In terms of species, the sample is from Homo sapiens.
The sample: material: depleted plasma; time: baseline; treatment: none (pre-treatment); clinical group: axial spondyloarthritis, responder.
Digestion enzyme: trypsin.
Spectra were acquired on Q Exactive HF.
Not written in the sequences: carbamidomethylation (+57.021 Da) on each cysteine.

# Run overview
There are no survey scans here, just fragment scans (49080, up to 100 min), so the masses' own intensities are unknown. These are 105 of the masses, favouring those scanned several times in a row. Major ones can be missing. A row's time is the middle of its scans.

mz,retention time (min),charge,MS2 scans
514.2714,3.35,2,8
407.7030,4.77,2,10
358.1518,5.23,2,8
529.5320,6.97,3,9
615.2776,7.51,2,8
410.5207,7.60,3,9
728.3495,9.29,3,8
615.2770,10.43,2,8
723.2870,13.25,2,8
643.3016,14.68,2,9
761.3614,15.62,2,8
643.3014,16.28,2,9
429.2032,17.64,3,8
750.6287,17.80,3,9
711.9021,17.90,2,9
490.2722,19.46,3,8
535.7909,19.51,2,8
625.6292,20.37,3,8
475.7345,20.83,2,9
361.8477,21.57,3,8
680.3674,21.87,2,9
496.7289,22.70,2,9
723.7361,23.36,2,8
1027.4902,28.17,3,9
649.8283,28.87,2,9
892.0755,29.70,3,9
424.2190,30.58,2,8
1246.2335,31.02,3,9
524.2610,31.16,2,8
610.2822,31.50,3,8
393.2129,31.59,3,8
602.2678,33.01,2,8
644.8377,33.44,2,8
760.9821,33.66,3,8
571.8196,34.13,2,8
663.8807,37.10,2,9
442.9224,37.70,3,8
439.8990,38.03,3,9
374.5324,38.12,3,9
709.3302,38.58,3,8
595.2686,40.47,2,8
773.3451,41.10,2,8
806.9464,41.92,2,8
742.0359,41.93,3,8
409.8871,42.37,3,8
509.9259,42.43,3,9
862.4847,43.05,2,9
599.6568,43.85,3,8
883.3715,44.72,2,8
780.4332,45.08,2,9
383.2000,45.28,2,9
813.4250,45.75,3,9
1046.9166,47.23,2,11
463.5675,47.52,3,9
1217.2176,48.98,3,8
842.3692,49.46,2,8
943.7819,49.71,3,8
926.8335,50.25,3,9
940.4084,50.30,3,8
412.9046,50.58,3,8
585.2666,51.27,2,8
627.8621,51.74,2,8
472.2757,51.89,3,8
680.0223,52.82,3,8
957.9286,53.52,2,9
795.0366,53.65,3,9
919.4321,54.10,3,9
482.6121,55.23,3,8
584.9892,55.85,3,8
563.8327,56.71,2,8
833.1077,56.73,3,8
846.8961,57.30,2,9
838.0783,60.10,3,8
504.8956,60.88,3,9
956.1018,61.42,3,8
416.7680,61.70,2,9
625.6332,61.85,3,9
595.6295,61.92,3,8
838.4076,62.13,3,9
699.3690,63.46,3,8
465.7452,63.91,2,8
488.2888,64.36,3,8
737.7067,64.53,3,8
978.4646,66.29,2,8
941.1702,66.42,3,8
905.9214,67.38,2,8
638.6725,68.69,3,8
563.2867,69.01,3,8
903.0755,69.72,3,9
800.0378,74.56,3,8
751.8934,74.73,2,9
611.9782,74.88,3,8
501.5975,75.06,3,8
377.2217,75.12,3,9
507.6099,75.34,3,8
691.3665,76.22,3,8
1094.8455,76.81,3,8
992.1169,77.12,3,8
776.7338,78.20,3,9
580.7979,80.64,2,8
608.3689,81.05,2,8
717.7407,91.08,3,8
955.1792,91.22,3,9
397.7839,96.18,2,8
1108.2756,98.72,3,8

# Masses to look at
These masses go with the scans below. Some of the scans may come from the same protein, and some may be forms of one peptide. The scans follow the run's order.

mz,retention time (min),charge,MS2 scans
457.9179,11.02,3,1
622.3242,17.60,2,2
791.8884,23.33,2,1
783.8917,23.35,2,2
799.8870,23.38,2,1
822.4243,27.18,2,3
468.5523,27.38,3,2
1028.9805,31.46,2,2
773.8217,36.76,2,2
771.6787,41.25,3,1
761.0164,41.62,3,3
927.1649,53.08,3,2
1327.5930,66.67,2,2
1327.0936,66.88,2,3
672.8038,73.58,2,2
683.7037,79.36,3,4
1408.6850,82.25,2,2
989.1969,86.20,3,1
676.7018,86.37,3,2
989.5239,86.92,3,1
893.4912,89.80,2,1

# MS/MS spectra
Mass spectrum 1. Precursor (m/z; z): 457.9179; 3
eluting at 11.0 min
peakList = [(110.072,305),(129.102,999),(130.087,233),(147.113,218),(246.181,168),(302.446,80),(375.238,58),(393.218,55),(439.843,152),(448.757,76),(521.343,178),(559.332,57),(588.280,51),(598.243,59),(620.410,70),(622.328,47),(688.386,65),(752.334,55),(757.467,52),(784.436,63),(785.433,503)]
Best match: KDNEQHVFKVK, probability 99%
Fragment ions:
110.072 → imm. H
129.102 → y1-H2O
130.087 → y1-NH3
147.113 → y1
246.181 → y2
375.238 → internal VFK
521.343 → y4
598.243 → b5-NH3
620.410 → y5
622.328 → y10++
752.334 → b6
757.467 → y6

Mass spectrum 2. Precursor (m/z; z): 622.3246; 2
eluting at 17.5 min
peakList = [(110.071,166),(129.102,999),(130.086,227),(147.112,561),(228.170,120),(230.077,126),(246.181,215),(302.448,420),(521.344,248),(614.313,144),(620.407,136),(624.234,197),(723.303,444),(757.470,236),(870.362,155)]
Compared with scan 1, this peptide measures about 128.10 Da lighter. Recurring here: that scan's y1, y2, y4, y5 and y6. Moved by the same mass: that scan's b6 to 624.234 (b5 here).
Best match: DNEQHVFKVK, probability 99%
Fragment ions:
110.071 → imm. H
129.102 → y1-H2O
130.086 → y1-NH3
147.112 → y1
228.170 → y2-H2O
230.077 → b2
246.181 → y2
521.344 → y4
620.407 → y5
624.234 → b5
723.303 → b6
757.470 → y6
870.362 → b7

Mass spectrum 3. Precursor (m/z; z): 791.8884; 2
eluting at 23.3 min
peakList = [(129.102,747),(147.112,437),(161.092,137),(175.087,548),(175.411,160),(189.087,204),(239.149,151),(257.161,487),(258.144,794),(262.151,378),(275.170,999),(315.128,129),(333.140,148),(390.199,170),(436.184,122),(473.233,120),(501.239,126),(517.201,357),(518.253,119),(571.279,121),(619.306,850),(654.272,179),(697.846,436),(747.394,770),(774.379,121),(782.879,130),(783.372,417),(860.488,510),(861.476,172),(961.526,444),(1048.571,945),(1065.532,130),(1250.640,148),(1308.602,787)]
Best match: STGSW(+15.99)STLKTQDQK, probability 90%
Fragment ions:
129.102 → y1-H2O
147.112 → y1
161.092 → a2
189.087 → b2
257.161 → y2-H2O
258.144 → y2-NH3
275.170 → y2
315.128 → b4-H2O
333.140 → b4
390.199 → y3
473.233 → internal KTQD
501.239 → y4-NH3
517.201 → b5-H2O
518.253 → y4
619.306 → y5
697.846 → y12++
747.394 → y6
782.879 → precursor-H2O++
783.372 → precursor-NH3++
860.488 → y7
961.526 → y8
1048.571 → y9
1065.532 → b10
1250.640 → y10
1308.602 → b12

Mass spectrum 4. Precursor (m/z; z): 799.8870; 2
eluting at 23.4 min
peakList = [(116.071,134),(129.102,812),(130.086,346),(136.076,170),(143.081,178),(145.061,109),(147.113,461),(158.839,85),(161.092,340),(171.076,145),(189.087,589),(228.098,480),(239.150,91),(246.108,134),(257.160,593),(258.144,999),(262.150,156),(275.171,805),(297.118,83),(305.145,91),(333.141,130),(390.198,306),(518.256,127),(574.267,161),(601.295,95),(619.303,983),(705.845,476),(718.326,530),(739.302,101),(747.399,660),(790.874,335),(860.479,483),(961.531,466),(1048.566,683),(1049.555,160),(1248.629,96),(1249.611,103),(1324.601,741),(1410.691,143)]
Against scan 3, this peptide measures about 16.00 Da heavier. Shared peaks include scan 3's y2, y3, y4, y5, y6, y7, y8 and y9. Shifted by that mass, divided by the ion's charge: that scan's b12 to 1324.601, y12++ to 705.845.
Best match: STGSW(+31.99)STLKTQDQK, probability 90%
Fragment ions:
129.102 → y1-H2O
130.086 → y1-NH3
145.061 → internal GS
147.113 → y1
161.092 → a2
171.076 → b2-H2O
189.087 → b2
228.098 → b3-H2O
246.108 → b3
257.160 → y2-H2O
258.144 → y2-NH3
275.171 → y2
305.145 → a4
333.141 → b4
390.198 → y3
518.256 → y4
601.295 → y5-H2O
619.303 → y5
705.845 → y12++
718.326 → b13-NH3++
747.399 → y6
790.874 → precursor-H2O++
860.479 → y7
961.531 → y8
1048.566 → y9
1248.629 → y10-H2O
1249.611 → y10-NH3
1324.601 → b12
1410.691 → y12

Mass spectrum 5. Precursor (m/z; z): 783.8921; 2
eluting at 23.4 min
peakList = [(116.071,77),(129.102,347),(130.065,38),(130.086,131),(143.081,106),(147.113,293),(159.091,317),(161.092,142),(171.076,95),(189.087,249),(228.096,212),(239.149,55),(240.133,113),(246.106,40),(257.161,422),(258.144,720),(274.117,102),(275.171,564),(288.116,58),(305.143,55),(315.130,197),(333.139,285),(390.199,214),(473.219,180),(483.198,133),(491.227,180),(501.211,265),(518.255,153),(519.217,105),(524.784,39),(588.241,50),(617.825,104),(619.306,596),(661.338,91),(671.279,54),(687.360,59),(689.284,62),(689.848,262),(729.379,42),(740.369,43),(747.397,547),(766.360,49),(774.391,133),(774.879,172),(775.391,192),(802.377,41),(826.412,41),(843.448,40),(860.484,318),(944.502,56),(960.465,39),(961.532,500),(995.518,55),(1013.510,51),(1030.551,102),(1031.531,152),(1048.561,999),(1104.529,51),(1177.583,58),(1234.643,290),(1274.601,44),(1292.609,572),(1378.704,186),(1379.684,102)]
Compared with scan 3, the neutral mass is about 15.99 Da lighter. Recurring here: that scan's y2, y3, y4, y5, y6, y7, y8 and y9. Moved by the same mass, divided by the ion's charge: scan 3's b12 to 1292.609, y10 to 1234.643, y12++ to 689.848.
Best match: STGSWSTLKTQDQK, probability 99%
Fragment ions:
129.102 → y1-H2O
130.086 → y1-NH3
147.113 → y1
159.091 → imm. W
161.092 → a2
171.076 → b2-H2O
189.087 → b2
228.096 → b3-H2O
246.106 → b3
257.161 → y2-H2O
258.144 → y2-NH3
274.117 → internal SW
275.171 → y2
305.143 → a4
315.130 → b4-H2O
333.139 → b4
390.199 → y3
491.227 → a5
501.211 → b5-H2O
518.255 → y4
519.217 → b5
524.784 → y9++
588.241 → b6-H2O
617.825 → y10++
619.306 → y5
661.338 → y11++
689.284 → b7-H2O
689.848 → y12++
729.379 → y6-H2O
740.369 → y13++
747.397 → y6
774.879 → precursor-H2O++
802.377 → b8-H2O
843.448 → y7-NH3
860.484 → y7
944.502 → y8-NH3
961.532 → y8
1030.551 → y9-H2O
1048.561 → y9
1177.583 → b11
1234.643 → y10
1274.601 → b12-H2O
1292.609 → b12
1378.704 → y12

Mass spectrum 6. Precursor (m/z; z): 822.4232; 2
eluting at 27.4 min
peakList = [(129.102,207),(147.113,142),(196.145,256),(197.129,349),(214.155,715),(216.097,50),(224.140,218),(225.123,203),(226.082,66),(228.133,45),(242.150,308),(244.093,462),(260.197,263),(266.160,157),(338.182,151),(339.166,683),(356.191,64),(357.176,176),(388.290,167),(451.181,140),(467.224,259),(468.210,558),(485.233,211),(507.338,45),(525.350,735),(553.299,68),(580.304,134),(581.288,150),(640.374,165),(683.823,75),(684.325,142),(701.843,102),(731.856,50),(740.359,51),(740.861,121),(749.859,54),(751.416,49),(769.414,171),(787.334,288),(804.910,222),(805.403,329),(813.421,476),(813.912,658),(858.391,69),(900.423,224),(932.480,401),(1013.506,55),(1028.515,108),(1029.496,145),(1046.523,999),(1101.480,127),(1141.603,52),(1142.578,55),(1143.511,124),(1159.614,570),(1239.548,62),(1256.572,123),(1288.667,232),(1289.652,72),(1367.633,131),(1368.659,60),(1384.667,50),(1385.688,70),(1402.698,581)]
Best match: QLNEINYEDHKLK, probability 99%
Fragment ions:
129.102 → y1-H2O
147.113 → y1
214.155 → a2
216.097 → internal NE-CO
224.140 → b2-H2O
225.123 → b2-NH3
226.082 → internal NE-H2O
228.133 → internal LN
242.150 → b2
244.093 → internal NE
260.197 → y2
266.160 → internal HK
338.182 → b3-H2O
339.166 → b3-NH3
356.191 → b3
357.176 → internal LNE
388.290 → y3
467.224 → b4-H2O
468.210 → b4-NH3
485.233 → b4
507.338 → y4-H2O
525.350 → y4
580.304 → y9++
581.288 → b5-NH3
640.374 → y5
683.823 → b11-H2O++
684.325 → b11-NH3++
701.843 → y11++
740.359 → b12-H2O++
740.861 → b12-NH3++
751.416 → y6-H2O
769.414 → y6
813.421 → precursor-H2O++
813.912 → precursor-NH3++
858.391 → b7-NH3
932.480 → y7
1028.515 → y8-H2O
1029.496 → y8-NH3
1046.523 → y8
1101.480 → b9-H2O
1141.603 → y9-H2O
1142.578 → y9-NH3
1159.614 → y9
1239.548 → b10-NH3
1256.572 → b10
1288.667 → y10
1367.633 → b11-NH3
1384.667 → b11
1385.688 → y11-NH3
1402.698 → y11

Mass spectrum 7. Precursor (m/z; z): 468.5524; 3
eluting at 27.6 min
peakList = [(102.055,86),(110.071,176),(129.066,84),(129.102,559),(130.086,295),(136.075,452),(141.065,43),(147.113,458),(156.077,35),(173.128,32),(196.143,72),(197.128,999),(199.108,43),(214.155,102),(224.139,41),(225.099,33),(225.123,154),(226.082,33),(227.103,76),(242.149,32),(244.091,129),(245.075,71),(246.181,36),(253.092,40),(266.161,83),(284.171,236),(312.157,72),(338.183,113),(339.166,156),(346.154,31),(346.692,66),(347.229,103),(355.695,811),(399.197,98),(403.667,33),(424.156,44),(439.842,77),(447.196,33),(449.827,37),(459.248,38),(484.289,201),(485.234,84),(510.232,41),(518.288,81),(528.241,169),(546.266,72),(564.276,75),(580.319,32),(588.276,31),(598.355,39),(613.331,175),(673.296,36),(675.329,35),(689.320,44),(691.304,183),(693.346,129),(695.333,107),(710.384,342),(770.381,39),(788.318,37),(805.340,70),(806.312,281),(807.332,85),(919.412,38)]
Compared with scan 6, the neutral mass is about 240.20 Da lighter. Recurring here: scan 6's b2, b4 and y1. Moved by the same mass: scan 6's y9 to 919.412 (y7 here).
Best match: QLNEIN(+0.98)YEDHK, probability 90%
Fragment ions:
102.055 → imm. E
110.071 → imm. H
129.102 → y1-H2O
130.086 → y1-NH3
136.075 → imm. Y
147.113 → y1
214.155 → a2
224.139 → b2-H2O
225.123 → b2-NH3
242.149 → b2
266.161 → y2-H2O
284.171 → y2
338.183 → b3-H2O
339.166 → b3-NH3
346.154 → y5++
399.197 → y3
403.667 → y6++
485.234 → b4
510.232 → y4-H2O
528.241 → y4
673.296 → y5-H2O
691.304 → y5
695.333 → b6-H2O
788.318 → y6-H2O
919.412 → y7

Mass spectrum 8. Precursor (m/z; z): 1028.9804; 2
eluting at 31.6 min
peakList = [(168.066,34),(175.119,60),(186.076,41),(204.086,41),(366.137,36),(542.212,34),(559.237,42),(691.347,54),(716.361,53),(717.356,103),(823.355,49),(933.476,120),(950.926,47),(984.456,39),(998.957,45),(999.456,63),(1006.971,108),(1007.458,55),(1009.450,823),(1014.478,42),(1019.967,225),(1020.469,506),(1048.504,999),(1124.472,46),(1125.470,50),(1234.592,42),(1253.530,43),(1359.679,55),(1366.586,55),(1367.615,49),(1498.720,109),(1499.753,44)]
Best match: VGSQYRLEDSVTYHCSR, probability 99%
Fragment ions:
175.119 → y1
542.212 → y4-NH3
559.237 → y4
691.347 → b6
823.355 → y6
933.476 → b8
950.926 → y15++
1009.450 → y8
1019.967 → precursor-H2O++
1020.469 → precursor-NH3++
1048.504 → b9
1124.472 → y9
1125.470 → y9 isotope
1234.592 → b11
1253.530 → y10
1366.586 → y11
1498.720 → b13

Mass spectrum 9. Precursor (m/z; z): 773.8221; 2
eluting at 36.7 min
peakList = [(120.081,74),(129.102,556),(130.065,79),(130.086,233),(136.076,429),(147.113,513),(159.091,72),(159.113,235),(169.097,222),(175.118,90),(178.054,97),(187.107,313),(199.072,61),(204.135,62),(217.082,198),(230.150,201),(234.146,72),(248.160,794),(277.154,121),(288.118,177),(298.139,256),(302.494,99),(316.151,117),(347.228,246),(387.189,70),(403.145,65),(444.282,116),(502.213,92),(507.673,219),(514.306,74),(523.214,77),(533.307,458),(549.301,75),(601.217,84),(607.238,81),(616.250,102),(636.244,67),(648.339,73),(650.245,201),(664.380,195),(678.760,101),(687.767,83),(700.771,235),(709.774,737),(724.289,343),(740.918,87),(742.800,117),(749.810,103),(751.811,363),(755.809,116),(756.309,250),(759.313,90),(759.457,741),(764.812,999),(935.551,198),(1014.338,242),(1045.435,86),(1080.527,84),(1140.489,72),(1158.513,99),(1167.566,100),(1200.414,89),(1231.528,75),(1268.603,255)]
Best match: VSEADSSNADWVTK plus a calcium ion in place of two protons (+37.947 Da), site not determined, probability 90%
Fragment ions:
129.102 → y1-H2O
130.086 → y1-NH3
147.113 → y1
159.091 → imm. W
159.113 → a2
169.097 → b2-H2O
187.107 → b2
199.072 → internal SE-H2O
217.082 → internal SE
230.150 → y2-H2O
248.160 → y2
288.118 → internal SEA
298.139 → b3-H2O
316.151 → b3
347.228 → y3
387.189 → b4
403.145 → internal SEAD
502.213 → b5
523.214 → y9++
533.307 → y4
607.238 → y11-H2O++
616.250 → y11++
724.289 → y13++
764.812 → precursor-H2O++
1014.338 → b10
1045.435 → y9
1200.414 → b11

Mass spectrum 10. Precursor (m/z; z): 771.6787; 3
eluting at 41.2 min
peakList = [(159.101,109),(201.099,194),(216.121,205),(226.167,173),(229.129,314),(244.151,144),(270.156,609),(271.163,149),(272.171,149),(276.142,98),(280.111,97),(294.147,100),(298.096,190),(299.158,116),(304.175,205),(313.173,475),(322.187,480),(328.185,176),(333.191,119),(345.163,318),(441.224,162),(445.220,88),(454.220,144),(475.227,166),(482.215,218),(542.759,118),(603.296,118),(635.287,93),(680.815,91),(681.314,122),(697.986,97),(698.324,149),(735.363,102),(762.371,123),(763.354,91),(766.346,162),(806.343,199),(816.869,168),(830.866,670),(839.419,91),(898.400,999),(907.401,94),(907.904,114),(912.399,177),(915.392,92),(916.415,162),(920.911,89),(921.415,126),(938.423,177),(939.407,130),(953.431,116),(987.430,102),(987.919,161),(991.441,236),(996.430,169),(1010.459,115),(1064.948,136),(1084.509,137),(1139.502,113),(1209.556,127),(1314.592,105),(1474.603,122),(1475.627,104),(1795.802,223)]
Best match: AIHCPRPHDFENGEYW(+31.99)PR, probability 90%
Fragment ions:
272.171 → y2
304.175 → b3-H2O
322.187 → b3
454.220 → a4
482.215 → b4
542.759 → b9++
603.296 → internal PRPHD
680.815 → b11++
681.314 → b11++ isotope
735.363 → b6
766.346 → b13++
830.866 → b14++
907.401 → y14-H2O++
907.904 → y14-NH3++
912.399 → b15++
916.415 → y14++
987.430 → y15-H2O++
987.919 → y15-NH3++
996.430 → y15++
1064.948 → y16++
1084.509 → b9

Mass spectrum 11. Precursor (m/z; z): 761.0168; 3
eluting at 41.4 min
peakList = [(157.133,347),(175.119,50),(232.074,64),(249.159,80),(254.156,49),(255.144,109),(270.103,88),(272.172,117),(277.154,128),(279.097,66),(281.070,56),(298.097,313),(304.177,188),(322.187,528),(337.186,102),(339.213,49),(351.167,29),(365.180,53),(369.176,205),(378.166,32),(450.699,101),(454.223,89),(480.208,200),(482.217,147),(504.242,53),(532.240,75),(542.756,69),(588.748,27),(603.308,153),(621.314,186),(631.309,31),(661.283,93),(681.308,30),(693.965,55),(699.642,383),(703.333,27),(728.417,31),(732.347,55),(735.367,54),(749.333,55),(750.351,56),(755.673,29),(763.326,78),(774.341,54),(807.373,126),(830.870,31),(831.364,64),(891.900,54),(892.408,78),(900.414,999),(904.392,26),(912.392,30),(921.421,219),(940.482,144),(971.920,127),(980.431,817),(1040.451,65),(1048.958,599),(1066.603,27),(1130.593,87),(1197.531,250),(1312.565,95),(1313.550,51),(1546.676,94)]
Compared with scan 10, the neutral mass is about 31.99 Da lighter. Shared peaks include scan 10's b3, b4, b6, b9++, b14++, b15++ and y2. Shifted by that mass, divided by the ion's charge: that scan's y14++ to 900.414, y15++ to 980.431, y16++ to 1048.958.
Best match: AIHCPRPHDFENGEYWPR, probability 99%
Fragment ions:
157.133 → a2
175.119 → y1
255.144 → y2-NH3
270.103 → internal HC-CO
272.172 → y2
298.097 → internal HC
304.177 → b3-H2O
322.187 → b3
454.223 → a4
482.217 → b4
542.756 → b9++
621.314 → y4
699.642 → y16+++
732.347 → y5-H2O
735.367 → b6
750.351 → y5
807.373 → y6
830.870 → b14++
891.900 → y14-NH3++
892.408 → y14-NH3++ isotope
900.414 → y14++
904.392 → y7-NH3
912.392 → b15++
921.421 → y7
971.920 → y15-NH3++
980.431 → y15++
1040.451 → y16-NH3++
1048.958 → y16++
1197.531 → y9
1312.565 → y10
1546.676 → y12

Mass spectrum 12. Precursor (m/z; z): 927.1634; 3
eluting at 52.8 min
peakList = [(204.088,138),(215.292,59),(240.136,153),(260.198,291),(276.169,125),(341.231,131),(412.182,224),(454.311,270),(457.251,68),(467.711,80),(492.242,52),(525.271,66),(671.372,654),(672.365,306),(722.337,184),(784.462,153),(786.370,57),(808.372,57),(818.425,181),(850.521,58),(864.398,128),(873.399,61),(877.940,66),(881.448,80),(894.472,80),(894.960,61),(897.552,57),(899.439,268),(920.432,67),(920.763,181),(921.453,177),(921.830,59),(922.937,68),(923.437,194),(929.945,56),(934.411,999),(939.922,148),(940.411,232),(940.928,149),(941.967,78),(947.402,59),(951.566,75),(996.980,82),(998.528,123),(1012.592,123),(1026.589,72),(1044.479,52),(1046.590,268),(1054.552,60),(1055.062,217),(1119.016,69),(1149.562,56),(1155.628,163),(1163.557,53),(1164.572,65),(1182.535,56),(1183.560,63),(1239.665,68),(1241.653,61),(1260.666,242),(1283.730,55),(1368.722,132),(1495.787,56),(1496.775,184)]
Best match: ALRLPPTTTCQQ(+0.98)QKEELLPAQDIK, probability 65% / ALRLPPTTTCQQQ(+0.98)KEELLPAQDIK, probability 25% / ALRLPPTTTCQ(+0.98)QQKEELLPAQDIK, probability 5%
The fragments leave the site open.
Fragment ions (top candidate):
260.198 → y2
341.231 → b3
412.182 → internal PAQD
454.311 → b4
525.271 → internal PAQDI
671.372 → y6
784.462 → y7
850.521 → b8
897.552 → y8
941.967 → b16++
951.566 → b9
998.528 → b17++
1026.589 → y9
1055.062 → b18++
1155.628 → y10
1239.665 → b11
1260.666 → b22++
1283.730 → y11
1368.722 → b12
1496.775 → b13

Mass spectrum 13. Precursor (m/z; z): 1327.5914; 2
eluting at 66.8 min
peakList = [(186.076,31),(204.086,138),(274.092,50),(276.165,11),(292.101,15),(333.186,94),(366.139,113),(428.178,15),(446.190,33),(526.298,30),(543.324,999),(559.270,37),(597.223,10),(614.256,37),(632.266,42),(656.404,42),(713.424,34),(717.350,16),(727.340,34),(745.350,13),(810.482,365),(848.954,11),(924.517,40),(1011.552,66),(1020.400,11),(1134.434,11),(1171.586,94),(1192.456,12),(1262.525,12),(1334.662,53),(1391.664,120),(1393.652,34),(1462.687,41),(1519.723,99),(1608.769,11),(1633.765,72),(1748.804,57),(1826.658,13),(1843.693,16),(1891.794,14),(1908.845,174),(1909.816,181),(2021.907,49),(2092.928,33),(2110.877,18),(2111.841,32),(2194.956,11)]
Best match: WSGQ(+0.98)TAICDNGAGYCSNPGIPIGTR picked at isotope +1, probability 90%
Fragment ions:
276.165 → y2
333.186 → y3
526.298 → y5-NH3
543.324 → y5
614.256 → b6-H2O
632.266 → b6
656.404 → y6
713.424 → y7
717.350 → a7
727.340 → b7-H2O
745.350 → b7
810.482 → y8
924.517 → y9
1011.552 → y10
1020.400 → b9
1134.434 → b10
1171.586 → y11
1262.525 → b12
1334.662 → y12
1391.664 → y13
1462.687 → y14
1519.723 → y15
1633.765 → y16
1748.804 → y17
1826.658 → b17-NH3
1843.693 → b17
1891.794 → y18-NH3
1908.845 → y18
2021.907 → y19
2092.928 → y20
2110.877 → b20

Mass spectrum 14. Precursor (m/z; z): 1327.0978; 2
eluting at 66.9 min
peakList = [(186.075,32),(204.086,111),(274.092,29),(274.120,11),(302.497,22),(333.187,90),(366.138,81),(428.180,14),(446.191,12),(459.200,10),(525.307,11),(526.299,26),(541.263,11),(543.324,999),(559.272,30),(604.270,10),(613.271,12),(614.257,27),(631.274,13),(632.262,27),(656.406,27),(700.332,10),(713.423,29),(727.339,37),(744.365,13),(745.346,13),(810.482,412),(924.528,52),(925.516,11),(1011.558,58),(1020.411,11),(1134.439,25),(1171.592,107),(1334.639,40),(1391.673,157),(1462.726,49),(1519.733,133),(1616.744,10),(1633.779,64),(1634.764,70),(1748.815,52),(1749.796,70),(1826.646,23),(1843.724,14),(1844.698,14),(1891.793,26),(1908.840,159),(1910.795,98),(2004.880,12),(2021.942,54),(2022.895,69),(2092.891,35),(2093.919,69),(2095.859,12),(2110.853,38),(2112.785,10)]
Best match: WSGQTAICDNGAGYCSNPGIPIGTR picked at isotope +1, probability 40% / WSGQTAICDN(+0.98)GAGYCSNPGIPIGTR, probability 20%
Fragment ions (top candidate):
274.120 → b2
333.187 → y3
459.200 → b4
525.307 → y5-H2O
526.299 → y5-NH3
543.324 → y5
613.271 → b6-H2O
614.257 → b6-NH3
631.274 → b6
656.406 → y6
713.423 → y7
727.339 → b7-NH3
744.365 → b7
810.482 → y8
924.528 → y9
1011.558 → y10
1171.592 → y11
1334.639 → y12
1391.673 → y13
1462.726 → y14
1519.733 → y15
1616.744 → y16-NH3
1633.779 → y16
1748.815 → y17
1891.793 → y18-NH3
1908.840 → y18
2004.880 → y19-NH3
2021.942 → y19

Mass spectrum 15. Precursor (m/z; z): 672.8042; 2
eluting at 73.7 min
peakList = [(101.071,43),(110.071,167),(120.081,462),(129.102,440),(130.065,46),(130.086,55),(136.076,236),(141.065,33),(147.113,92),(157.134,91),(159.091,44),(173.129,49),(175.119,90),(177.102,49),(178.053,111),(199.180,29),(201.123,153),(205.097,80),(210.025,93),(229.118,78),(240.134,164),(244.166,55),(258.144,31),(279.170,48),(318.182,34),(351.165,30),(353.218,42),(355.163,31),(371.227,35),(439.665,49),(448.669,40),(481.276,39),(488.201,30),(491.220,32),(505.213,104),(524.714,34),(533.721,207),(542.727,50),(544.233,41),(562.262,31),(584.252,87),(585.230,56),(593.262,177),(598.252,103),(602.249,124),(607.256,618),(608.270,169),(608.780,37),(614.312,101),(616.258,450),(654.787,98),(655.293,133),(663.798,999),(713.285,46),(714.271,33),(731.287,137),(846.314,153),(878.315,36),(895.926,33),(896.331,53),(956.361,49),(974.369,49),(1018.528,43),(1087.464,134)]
Best match: EKLQDEDLGFL, carrying a calcium ion in place of two protons (+37.947 Da) at an undetermined site, probability 90%
Fragment ions:
101.071 → imm. Q
120.081 → imm. F
177.102 → internal GF-CO
205.097 → internal GF
240.134 → b2-H2O
258.144 → b2
279.170 → y2
318.182 → y3-H2O
353.218 → b3-H2O
371.227 → b3
439.665 → b7-H2O++
448.669 → b7++
481.276 → b4-H2O
505.213 → b8++
524.714 → b9-H2O++
533.721 → b9++
598.252 → b10-H2O++
602.249 → y5
607.256 → b10++
614.312 → b5
663.798 → precursor-H2O++
713.285 → y6-H2O
731.287 → y6
846.314 → y7
878.315 → b7-H2O
896.331 → b7
956.361 → y8-H2O
974.369 → y8
1087.464 → y9

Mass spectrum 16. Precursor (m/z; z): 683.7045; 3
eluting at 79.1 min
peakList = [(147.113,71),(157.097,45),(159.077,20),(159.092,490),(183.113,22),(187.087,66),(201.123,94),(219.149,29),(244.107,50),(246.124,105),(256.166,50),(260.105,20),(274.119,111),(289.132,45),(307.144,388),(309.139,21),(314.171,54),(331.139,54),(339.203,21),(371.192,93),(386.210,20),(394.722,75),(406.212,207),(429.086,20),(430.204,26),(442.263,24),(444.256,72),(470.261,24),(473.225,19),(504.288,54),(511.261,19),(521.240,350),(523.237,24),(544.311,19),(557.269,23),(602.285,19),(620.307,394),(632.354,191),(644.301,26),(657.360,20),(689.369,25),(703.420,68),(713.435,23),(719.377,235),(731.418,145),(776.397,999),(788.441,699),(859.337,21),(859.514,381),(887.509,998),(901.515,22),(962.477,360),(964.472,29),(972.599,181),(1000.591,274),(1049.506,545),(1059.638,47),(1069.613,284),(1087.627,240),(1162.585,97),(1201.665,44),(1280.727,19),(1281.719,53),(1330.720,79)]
Best match: SRFIQVGVISWGVVDVCK, probability 99%
Fragment ions:
147.113 → y1
157.097 → internal VG
159.092 → imm. W
183.113 → internal IS-H2O
201.123 → internal IS
244.107 → internal WG
246.124 → internal SW-CO
256.166 → internal VGV
260.105 → internal VC
274.119 → internal SW
289.132 → y2-H2O
307.144 → y2
314.171 → internal VVD
331.139 → internal SWG
371.192 → internal GVVD
386.210 → b7-NH3++
394.722 → b7++
406.212 → y3
444.256 → b8++
473.225 → y8-NH3++
504.288 → b4
521.240 → y4
544.311 → b10++
620.307 → y5
632.354 → b5
657.360 → b12-NH3++
703.420 → a6
719.377 → y6
731.418 → b6
776.397 → y7
788.441 → b7
859.514 → a8
887.509 → b8
962.477 → y8
972.599 → a9
1000.591 → b9
1049.506 → y9
1069.613 → b10-H2O
1087.627 → b10
1162.585 → y10
1330.720 → b12

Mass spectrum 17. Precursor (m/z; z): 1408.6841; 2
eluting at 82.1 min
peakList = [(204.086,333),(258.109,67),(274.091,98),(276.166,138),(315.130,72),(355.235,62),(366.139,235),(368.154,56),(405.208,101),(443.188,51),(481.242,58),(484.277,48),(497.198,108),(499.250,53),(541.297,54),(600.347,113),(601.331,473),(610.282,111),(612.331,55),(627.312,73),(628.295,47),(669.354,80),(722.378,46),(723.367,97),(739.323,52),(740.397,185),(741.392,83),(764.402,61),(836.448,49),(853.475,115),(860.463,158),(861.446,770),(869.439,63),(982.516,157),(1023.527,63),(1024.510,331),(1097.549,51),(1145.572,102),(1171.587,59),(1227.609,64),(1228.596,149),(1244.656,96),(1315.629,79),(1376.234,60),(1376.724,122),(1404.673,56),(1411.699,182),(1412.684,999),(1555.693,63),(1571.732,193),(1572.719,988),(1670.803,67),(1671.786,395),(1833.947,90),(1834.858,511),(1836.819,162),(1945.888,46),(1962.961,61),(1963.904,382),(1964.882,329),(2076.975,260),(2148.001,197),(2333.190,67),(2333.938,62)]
Best match: LLQEGQALEYVCPSGFYPYPVQ(+0.98)TR, probability 99%
Fragment ions:
258.109 → internal QE
276.166 → y2
315.130 → internal QEG
355.235 → b3
405.208 → y3
443.188 → internal QEGQ
484.277 → b4
541.297 → b5
601.331 → y5
669.354 → b6
722.378 → b7-H2O
723.367 → b7-NH3
740.397 → b7
764.402 → y6
836.448 → b8-NH3
853.475 → b8
861.446 → y7
982.516 → b9
1024.510 → y8
1145.572 → b10
1171.587 → y9
1227.609 → b11-NH3
1228.596 → y10
1244.656 → b11
1315.629 → y11
1404.673 → b12
1412.684 → y12
1555.693 → y13-NH3
1571.732 → b14-NH3
1572.719 → y13
1671.786 → y14
1834.858 → y15
1945.888 → y16-H2O
1963.904 → y16
2076.975 → y17
2148.001 → y18

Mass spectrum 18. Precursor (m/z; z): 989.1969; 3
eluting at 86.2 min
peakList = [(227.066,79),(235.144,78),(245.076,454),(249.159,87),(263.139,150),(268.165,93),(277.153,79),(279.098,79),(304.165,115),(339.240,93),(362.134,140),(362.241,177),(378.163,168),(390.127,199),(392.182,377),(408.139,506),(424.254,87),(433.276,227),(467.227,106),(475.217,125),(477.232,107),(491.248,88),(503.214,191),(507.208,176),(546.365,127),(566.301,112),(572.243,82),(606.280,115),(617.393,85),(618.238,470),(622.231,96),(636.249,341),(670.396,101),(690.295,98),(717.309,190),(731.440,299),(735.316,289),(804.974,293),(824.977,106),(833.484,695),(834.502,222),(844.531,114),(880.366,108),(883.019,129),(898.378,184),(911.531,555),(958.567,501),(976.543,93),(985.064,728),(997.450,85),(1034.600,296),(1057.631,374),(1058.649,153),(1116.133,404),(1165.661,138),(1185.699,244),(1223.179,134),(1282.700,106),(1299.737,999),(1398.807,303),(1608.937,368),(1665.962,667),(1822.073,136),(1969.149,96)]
Best match: EDYLDVYVFGVGPLVNQVNINALASKK, probability 99%
Fragment ions:
227.066 → b2-H2O
235.144 → internal VY-CO
245.076 → b2
249.159 → internal YL-CO
263.139 → internal VY
268.165 → internal GPL
277.153 → internal YL
279.098 → internal DY
304.165 → internal VFG
362.241 → y3
378.163 → internal DVY
390.127 → b3-H2O
392.182 → internal DYL
408.139 → b3
424.254 → internal PLVN
433.276 → y4
467.227 → internal YVFG
477.232 → internal DVYV
491.248 → internal YLDV
503.214 → b4-H2O
507.208 → internal DYLD
546.365 → y5
617.393 → y6
618.238 → b5-H2O
636.249 → b5
717.309 → b6-H2O
731.440 → y7
735.316 → b6
804.974 → y15++
824.977 → y16-NH3++
833.484 → y16++
844.531 → y8
880.366 → b7-H2O
883.019 → y17++
898.378 → b7
911.531 → y18++
958.567 → y9
976.543 → y19-NH3++
985.064 → y19++
997.450 → b8
1034.600 → y20++
1057.631 → y10
1116.133 → y21++
1165.661 → y22++
1185.699 → y11
1223.179 → y23++
1282.700 → y12-NH3
1299.737 → y12
1398.807 → y13
1608.937 → y15
1665.962 → y16

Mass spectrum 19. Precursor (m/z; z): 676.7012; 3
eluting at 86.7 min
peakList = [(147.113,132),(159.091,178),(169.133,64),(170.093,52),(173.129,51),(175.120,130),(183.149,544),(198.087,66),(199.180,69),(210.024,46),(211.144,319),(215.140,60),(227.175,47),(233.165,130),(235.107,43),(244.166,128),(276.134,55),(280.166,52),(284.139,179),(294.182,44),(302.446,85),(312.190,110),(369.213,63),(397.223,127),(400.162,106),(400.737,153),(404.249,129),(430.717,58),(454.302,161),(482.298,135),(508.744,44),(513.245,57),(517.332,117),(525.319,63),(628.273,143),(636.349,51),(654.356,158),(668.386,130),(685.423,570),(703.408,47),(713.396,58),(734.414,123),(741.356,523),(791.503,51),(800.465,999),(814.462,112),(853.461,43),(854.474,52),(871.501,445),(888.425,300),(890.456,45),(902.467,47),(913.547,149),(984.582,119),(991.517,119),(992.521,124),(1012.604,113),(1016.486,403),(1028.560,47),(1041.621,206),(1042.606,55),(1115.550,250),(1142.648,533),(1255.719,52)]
Best match: DFHIN(+0.98)LFQVLPWLKEK, probability 99%
Fragment ions:
147.113 → y1
159.091 → imm. W
235.107 → a2
397.223 → internal LPW
400.162 → b3
400.737 → y6++
404.249 → y3
508.744 → b8++
513.245 → b4
517.332 → y4
525.319 → internal PWLK
628.273 → b5
654.356 → internal PWLKE
703.408 → y5
741.356 → b6
800.465 → y6
888.425 → b7
913.547 → y7
1016.486 → b8
1115.550 → b9

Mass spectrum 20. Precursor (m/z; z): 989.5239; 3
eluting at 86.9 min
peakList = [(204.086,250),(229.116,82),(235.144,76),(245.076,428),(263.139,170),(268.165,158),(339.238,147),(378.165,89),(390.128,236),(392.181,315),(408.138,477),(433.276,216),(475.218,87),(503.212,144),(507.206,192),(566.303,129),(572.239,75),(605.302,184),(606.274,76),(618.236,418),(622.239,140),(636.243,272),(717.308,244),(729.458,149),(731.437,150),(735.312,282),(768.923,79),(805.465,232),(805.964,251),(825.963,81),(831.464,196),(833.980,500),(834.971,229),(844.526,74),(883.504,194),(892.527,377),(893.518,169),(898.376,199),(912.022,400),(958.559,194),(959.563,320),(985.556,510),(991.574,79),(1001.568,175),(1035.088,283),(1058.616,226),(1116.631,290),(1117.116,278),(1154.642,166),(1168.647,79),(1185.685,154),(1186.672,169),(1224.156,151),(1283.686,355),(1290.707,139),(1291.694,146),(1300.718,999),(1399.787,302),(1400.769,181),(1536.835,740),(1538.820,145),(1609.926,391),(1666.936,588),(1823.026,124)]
Relative to scan 18, the neutral mass is about 0.98 Da heavier. Shared peaks include that scan's b2, b3, b5, b6, b7, y4, y7 and y8. Moved by the same mass: scan 18's y9 to 959.563, y10 to 1058.616, y11 to 1186.672, y12 to 1300.718, y13 to 1399.787.
Best match: EDYLDVYVFGVGPLVNQVN(+0.98)INALASKK, probability 80% / EDYLDVYVFGVGPLVNQ(+0.98)VNINALASKK, probability 10%
The fragments leave the site open.
Fragment ions (top candidate):
229.116 → internal LD
235.144 → internal VY-CO
245.076 → b2
263.139 → internal VY
268.165 → internal GPL
378.165 → internal DVY
390.128 → b3-H2O
392.181 → internal DYL
408.138 → b3
433.276 → y4
503.212 → b4-H2O
507.206 → internal DYLD
618.236 → b5-H2O
636.243 → b5
717.308 → b6-H2O
731.437 → y7
735.312 → b6
805.465 → y15++
805.964 → y15++ isotope
833.980 → y16++
844.526 → y8
883.504 → y17++
898.376 → b7
912.022 → y18++
959.563 → y9
985.556 → y19++
1035.088 → y20++
1058.616 → y10
1116.631 → y21++
1168.647 → y11-H2O
1186.672 → y11
1283.686 → y12-NH3
1300.718 → y12
1399.787 → y13
1609.926 → y15
1666.936 → y16
1823.026 → y18

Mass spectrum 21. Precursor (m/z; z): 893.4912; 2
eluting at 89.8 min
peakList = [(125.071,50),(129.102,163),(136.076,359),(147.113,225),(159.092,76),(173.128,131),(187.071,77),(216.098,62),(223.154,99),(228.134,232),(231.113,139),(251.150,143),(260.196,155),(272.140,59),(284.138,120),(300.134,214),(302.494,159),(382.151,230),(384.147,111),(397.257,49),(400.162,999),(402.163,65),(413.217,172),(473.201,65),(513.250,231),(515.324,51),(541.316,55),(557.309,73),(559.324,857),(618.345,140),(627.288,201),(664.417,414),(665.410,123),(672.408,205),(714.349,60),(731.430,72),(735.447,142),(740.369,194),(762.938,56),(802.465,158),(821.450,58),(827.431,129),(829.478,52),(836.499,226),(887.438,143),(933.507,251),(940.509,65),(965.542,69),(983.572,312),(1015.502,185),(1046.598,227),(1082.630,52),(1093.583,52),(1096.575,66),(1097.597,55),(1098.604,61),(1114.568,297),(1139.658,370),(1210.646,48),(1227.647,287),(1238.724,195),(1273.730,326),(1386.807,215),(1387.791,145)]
Compared with scan 19, this peptide measures about 242.11 Da lighter. The peaks in common include that scan's b3, b4 and y1.
Best match: DFHINLFQVLPW(+15.99)LK, probability 70% / DFHINLFQVLP(+15.99)WLK, probability 5%
The fragments leave the site open.
Fragment ions (top candidate):
129.102 → y1-H2O
147.113 → y1
159.092 → imm. W
223.154 → internal HI-CO
228.134 → internal IN
251.150 → internal HI
260.196 → y2
272.140 → internal PW(+15.99)-CO
300.134 → internal PW(+15.99)
382.151 → b3-H2O
400.162 → b3
413.217 → internal LPW(+15.99)
513.250 → b4
541.316 → y4-H2O
559.324 → y4
627.288 → b5
672.408 → y5
740.369 → b6
887.438 → b7
1015.502 → b8
1046.598 → y8
1096.575 → b9-H2O
1114.568 → b9
1210.646 → b10-NH3
1227.647 → b10
1273.730 → y10
1386.807 → y11

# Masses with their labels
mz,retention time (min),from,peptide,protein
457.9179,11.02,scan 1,KDNEQHVFKVK,CFB
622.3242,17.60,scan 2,DNEQHVFKVK,CFB
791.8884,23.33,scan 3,STGSW(+15.99)STLKTQDQK,CFB
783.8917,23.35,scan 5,STGSWSTLKTQDQK,CFB
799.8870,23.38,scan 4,STGSW(+31.99)STLKTQDQK,CFB
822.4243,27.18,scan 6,QLNEINYEDHKLK,CFB
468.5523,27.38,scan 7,QLNEIN(+0.98)YEDHK,CFB
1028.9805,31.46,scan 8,VGSQYRLEDSVTYHCSR,CFB
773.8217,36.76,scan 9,VSEADSSNADWVTK + a calcium ion in place of two protons (+37.947 Da) (site open),CFB
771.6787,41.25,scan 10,AIHCPRPHDFENGEYW(+31.99)PR,CFB
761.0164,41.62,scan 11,AIHCPRPHDFENGEYWPR,CFB
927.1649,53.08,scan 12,ALRLPPTTTCQQ(+0.98)QKEELLPAQDIK (site uncertain),CFB
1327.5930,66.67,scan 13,WSGQ(+0.98)TAICDNGAGYCSNPGIPIGTR picked at isotope +1,CFB
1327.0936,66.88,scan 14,WSGQTAICDNGAGYCSNPGIPIGTR picked at isotope +1 (only a guess),"CFB, if the peptide is right"
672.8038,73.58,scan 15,"EKLQDEDLGFL, carrying a calcium ion in place of two protons (+37.947 Da) at an undetermined site",CFB
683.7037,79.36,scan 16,SRFIQVGVISWGVVDVCK,CFB
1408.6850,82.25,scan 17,LLQEGQALEYVCPSGFYPYPVQ(+0.98)TR,CFB
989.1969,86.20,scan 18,EDYLDVYVFGVGPLVNQVNINALASKK,CFB
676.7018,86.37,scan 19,DFHIN(+0.98)LFQVLPWLKEK,CFB
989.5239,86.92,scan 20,EDYLDVYVFGVGPLVNQVN(+0.98)INALASKK (site uncertain),CFB
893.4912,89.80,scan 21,DFHINLFQVLPW(+15.99)LK (uncertain),"CFB, if the peptide is right"

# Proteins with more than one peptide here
- Scans 1, 2, 3, 4, 5, 6, 7, 8, 9, 10, 11, 12, 13, 15, 16, 17, 18, 19 and 20: 15 peptides of Complement factor B (CFB, P00751). These scans cover residues 51-74, 78-91, 100-117, 151-175, 177-193, 324-350, 420-456, 606-629, 709-726 and 740-764 of its 764 residues. Scans 14 and 21 may belong here too.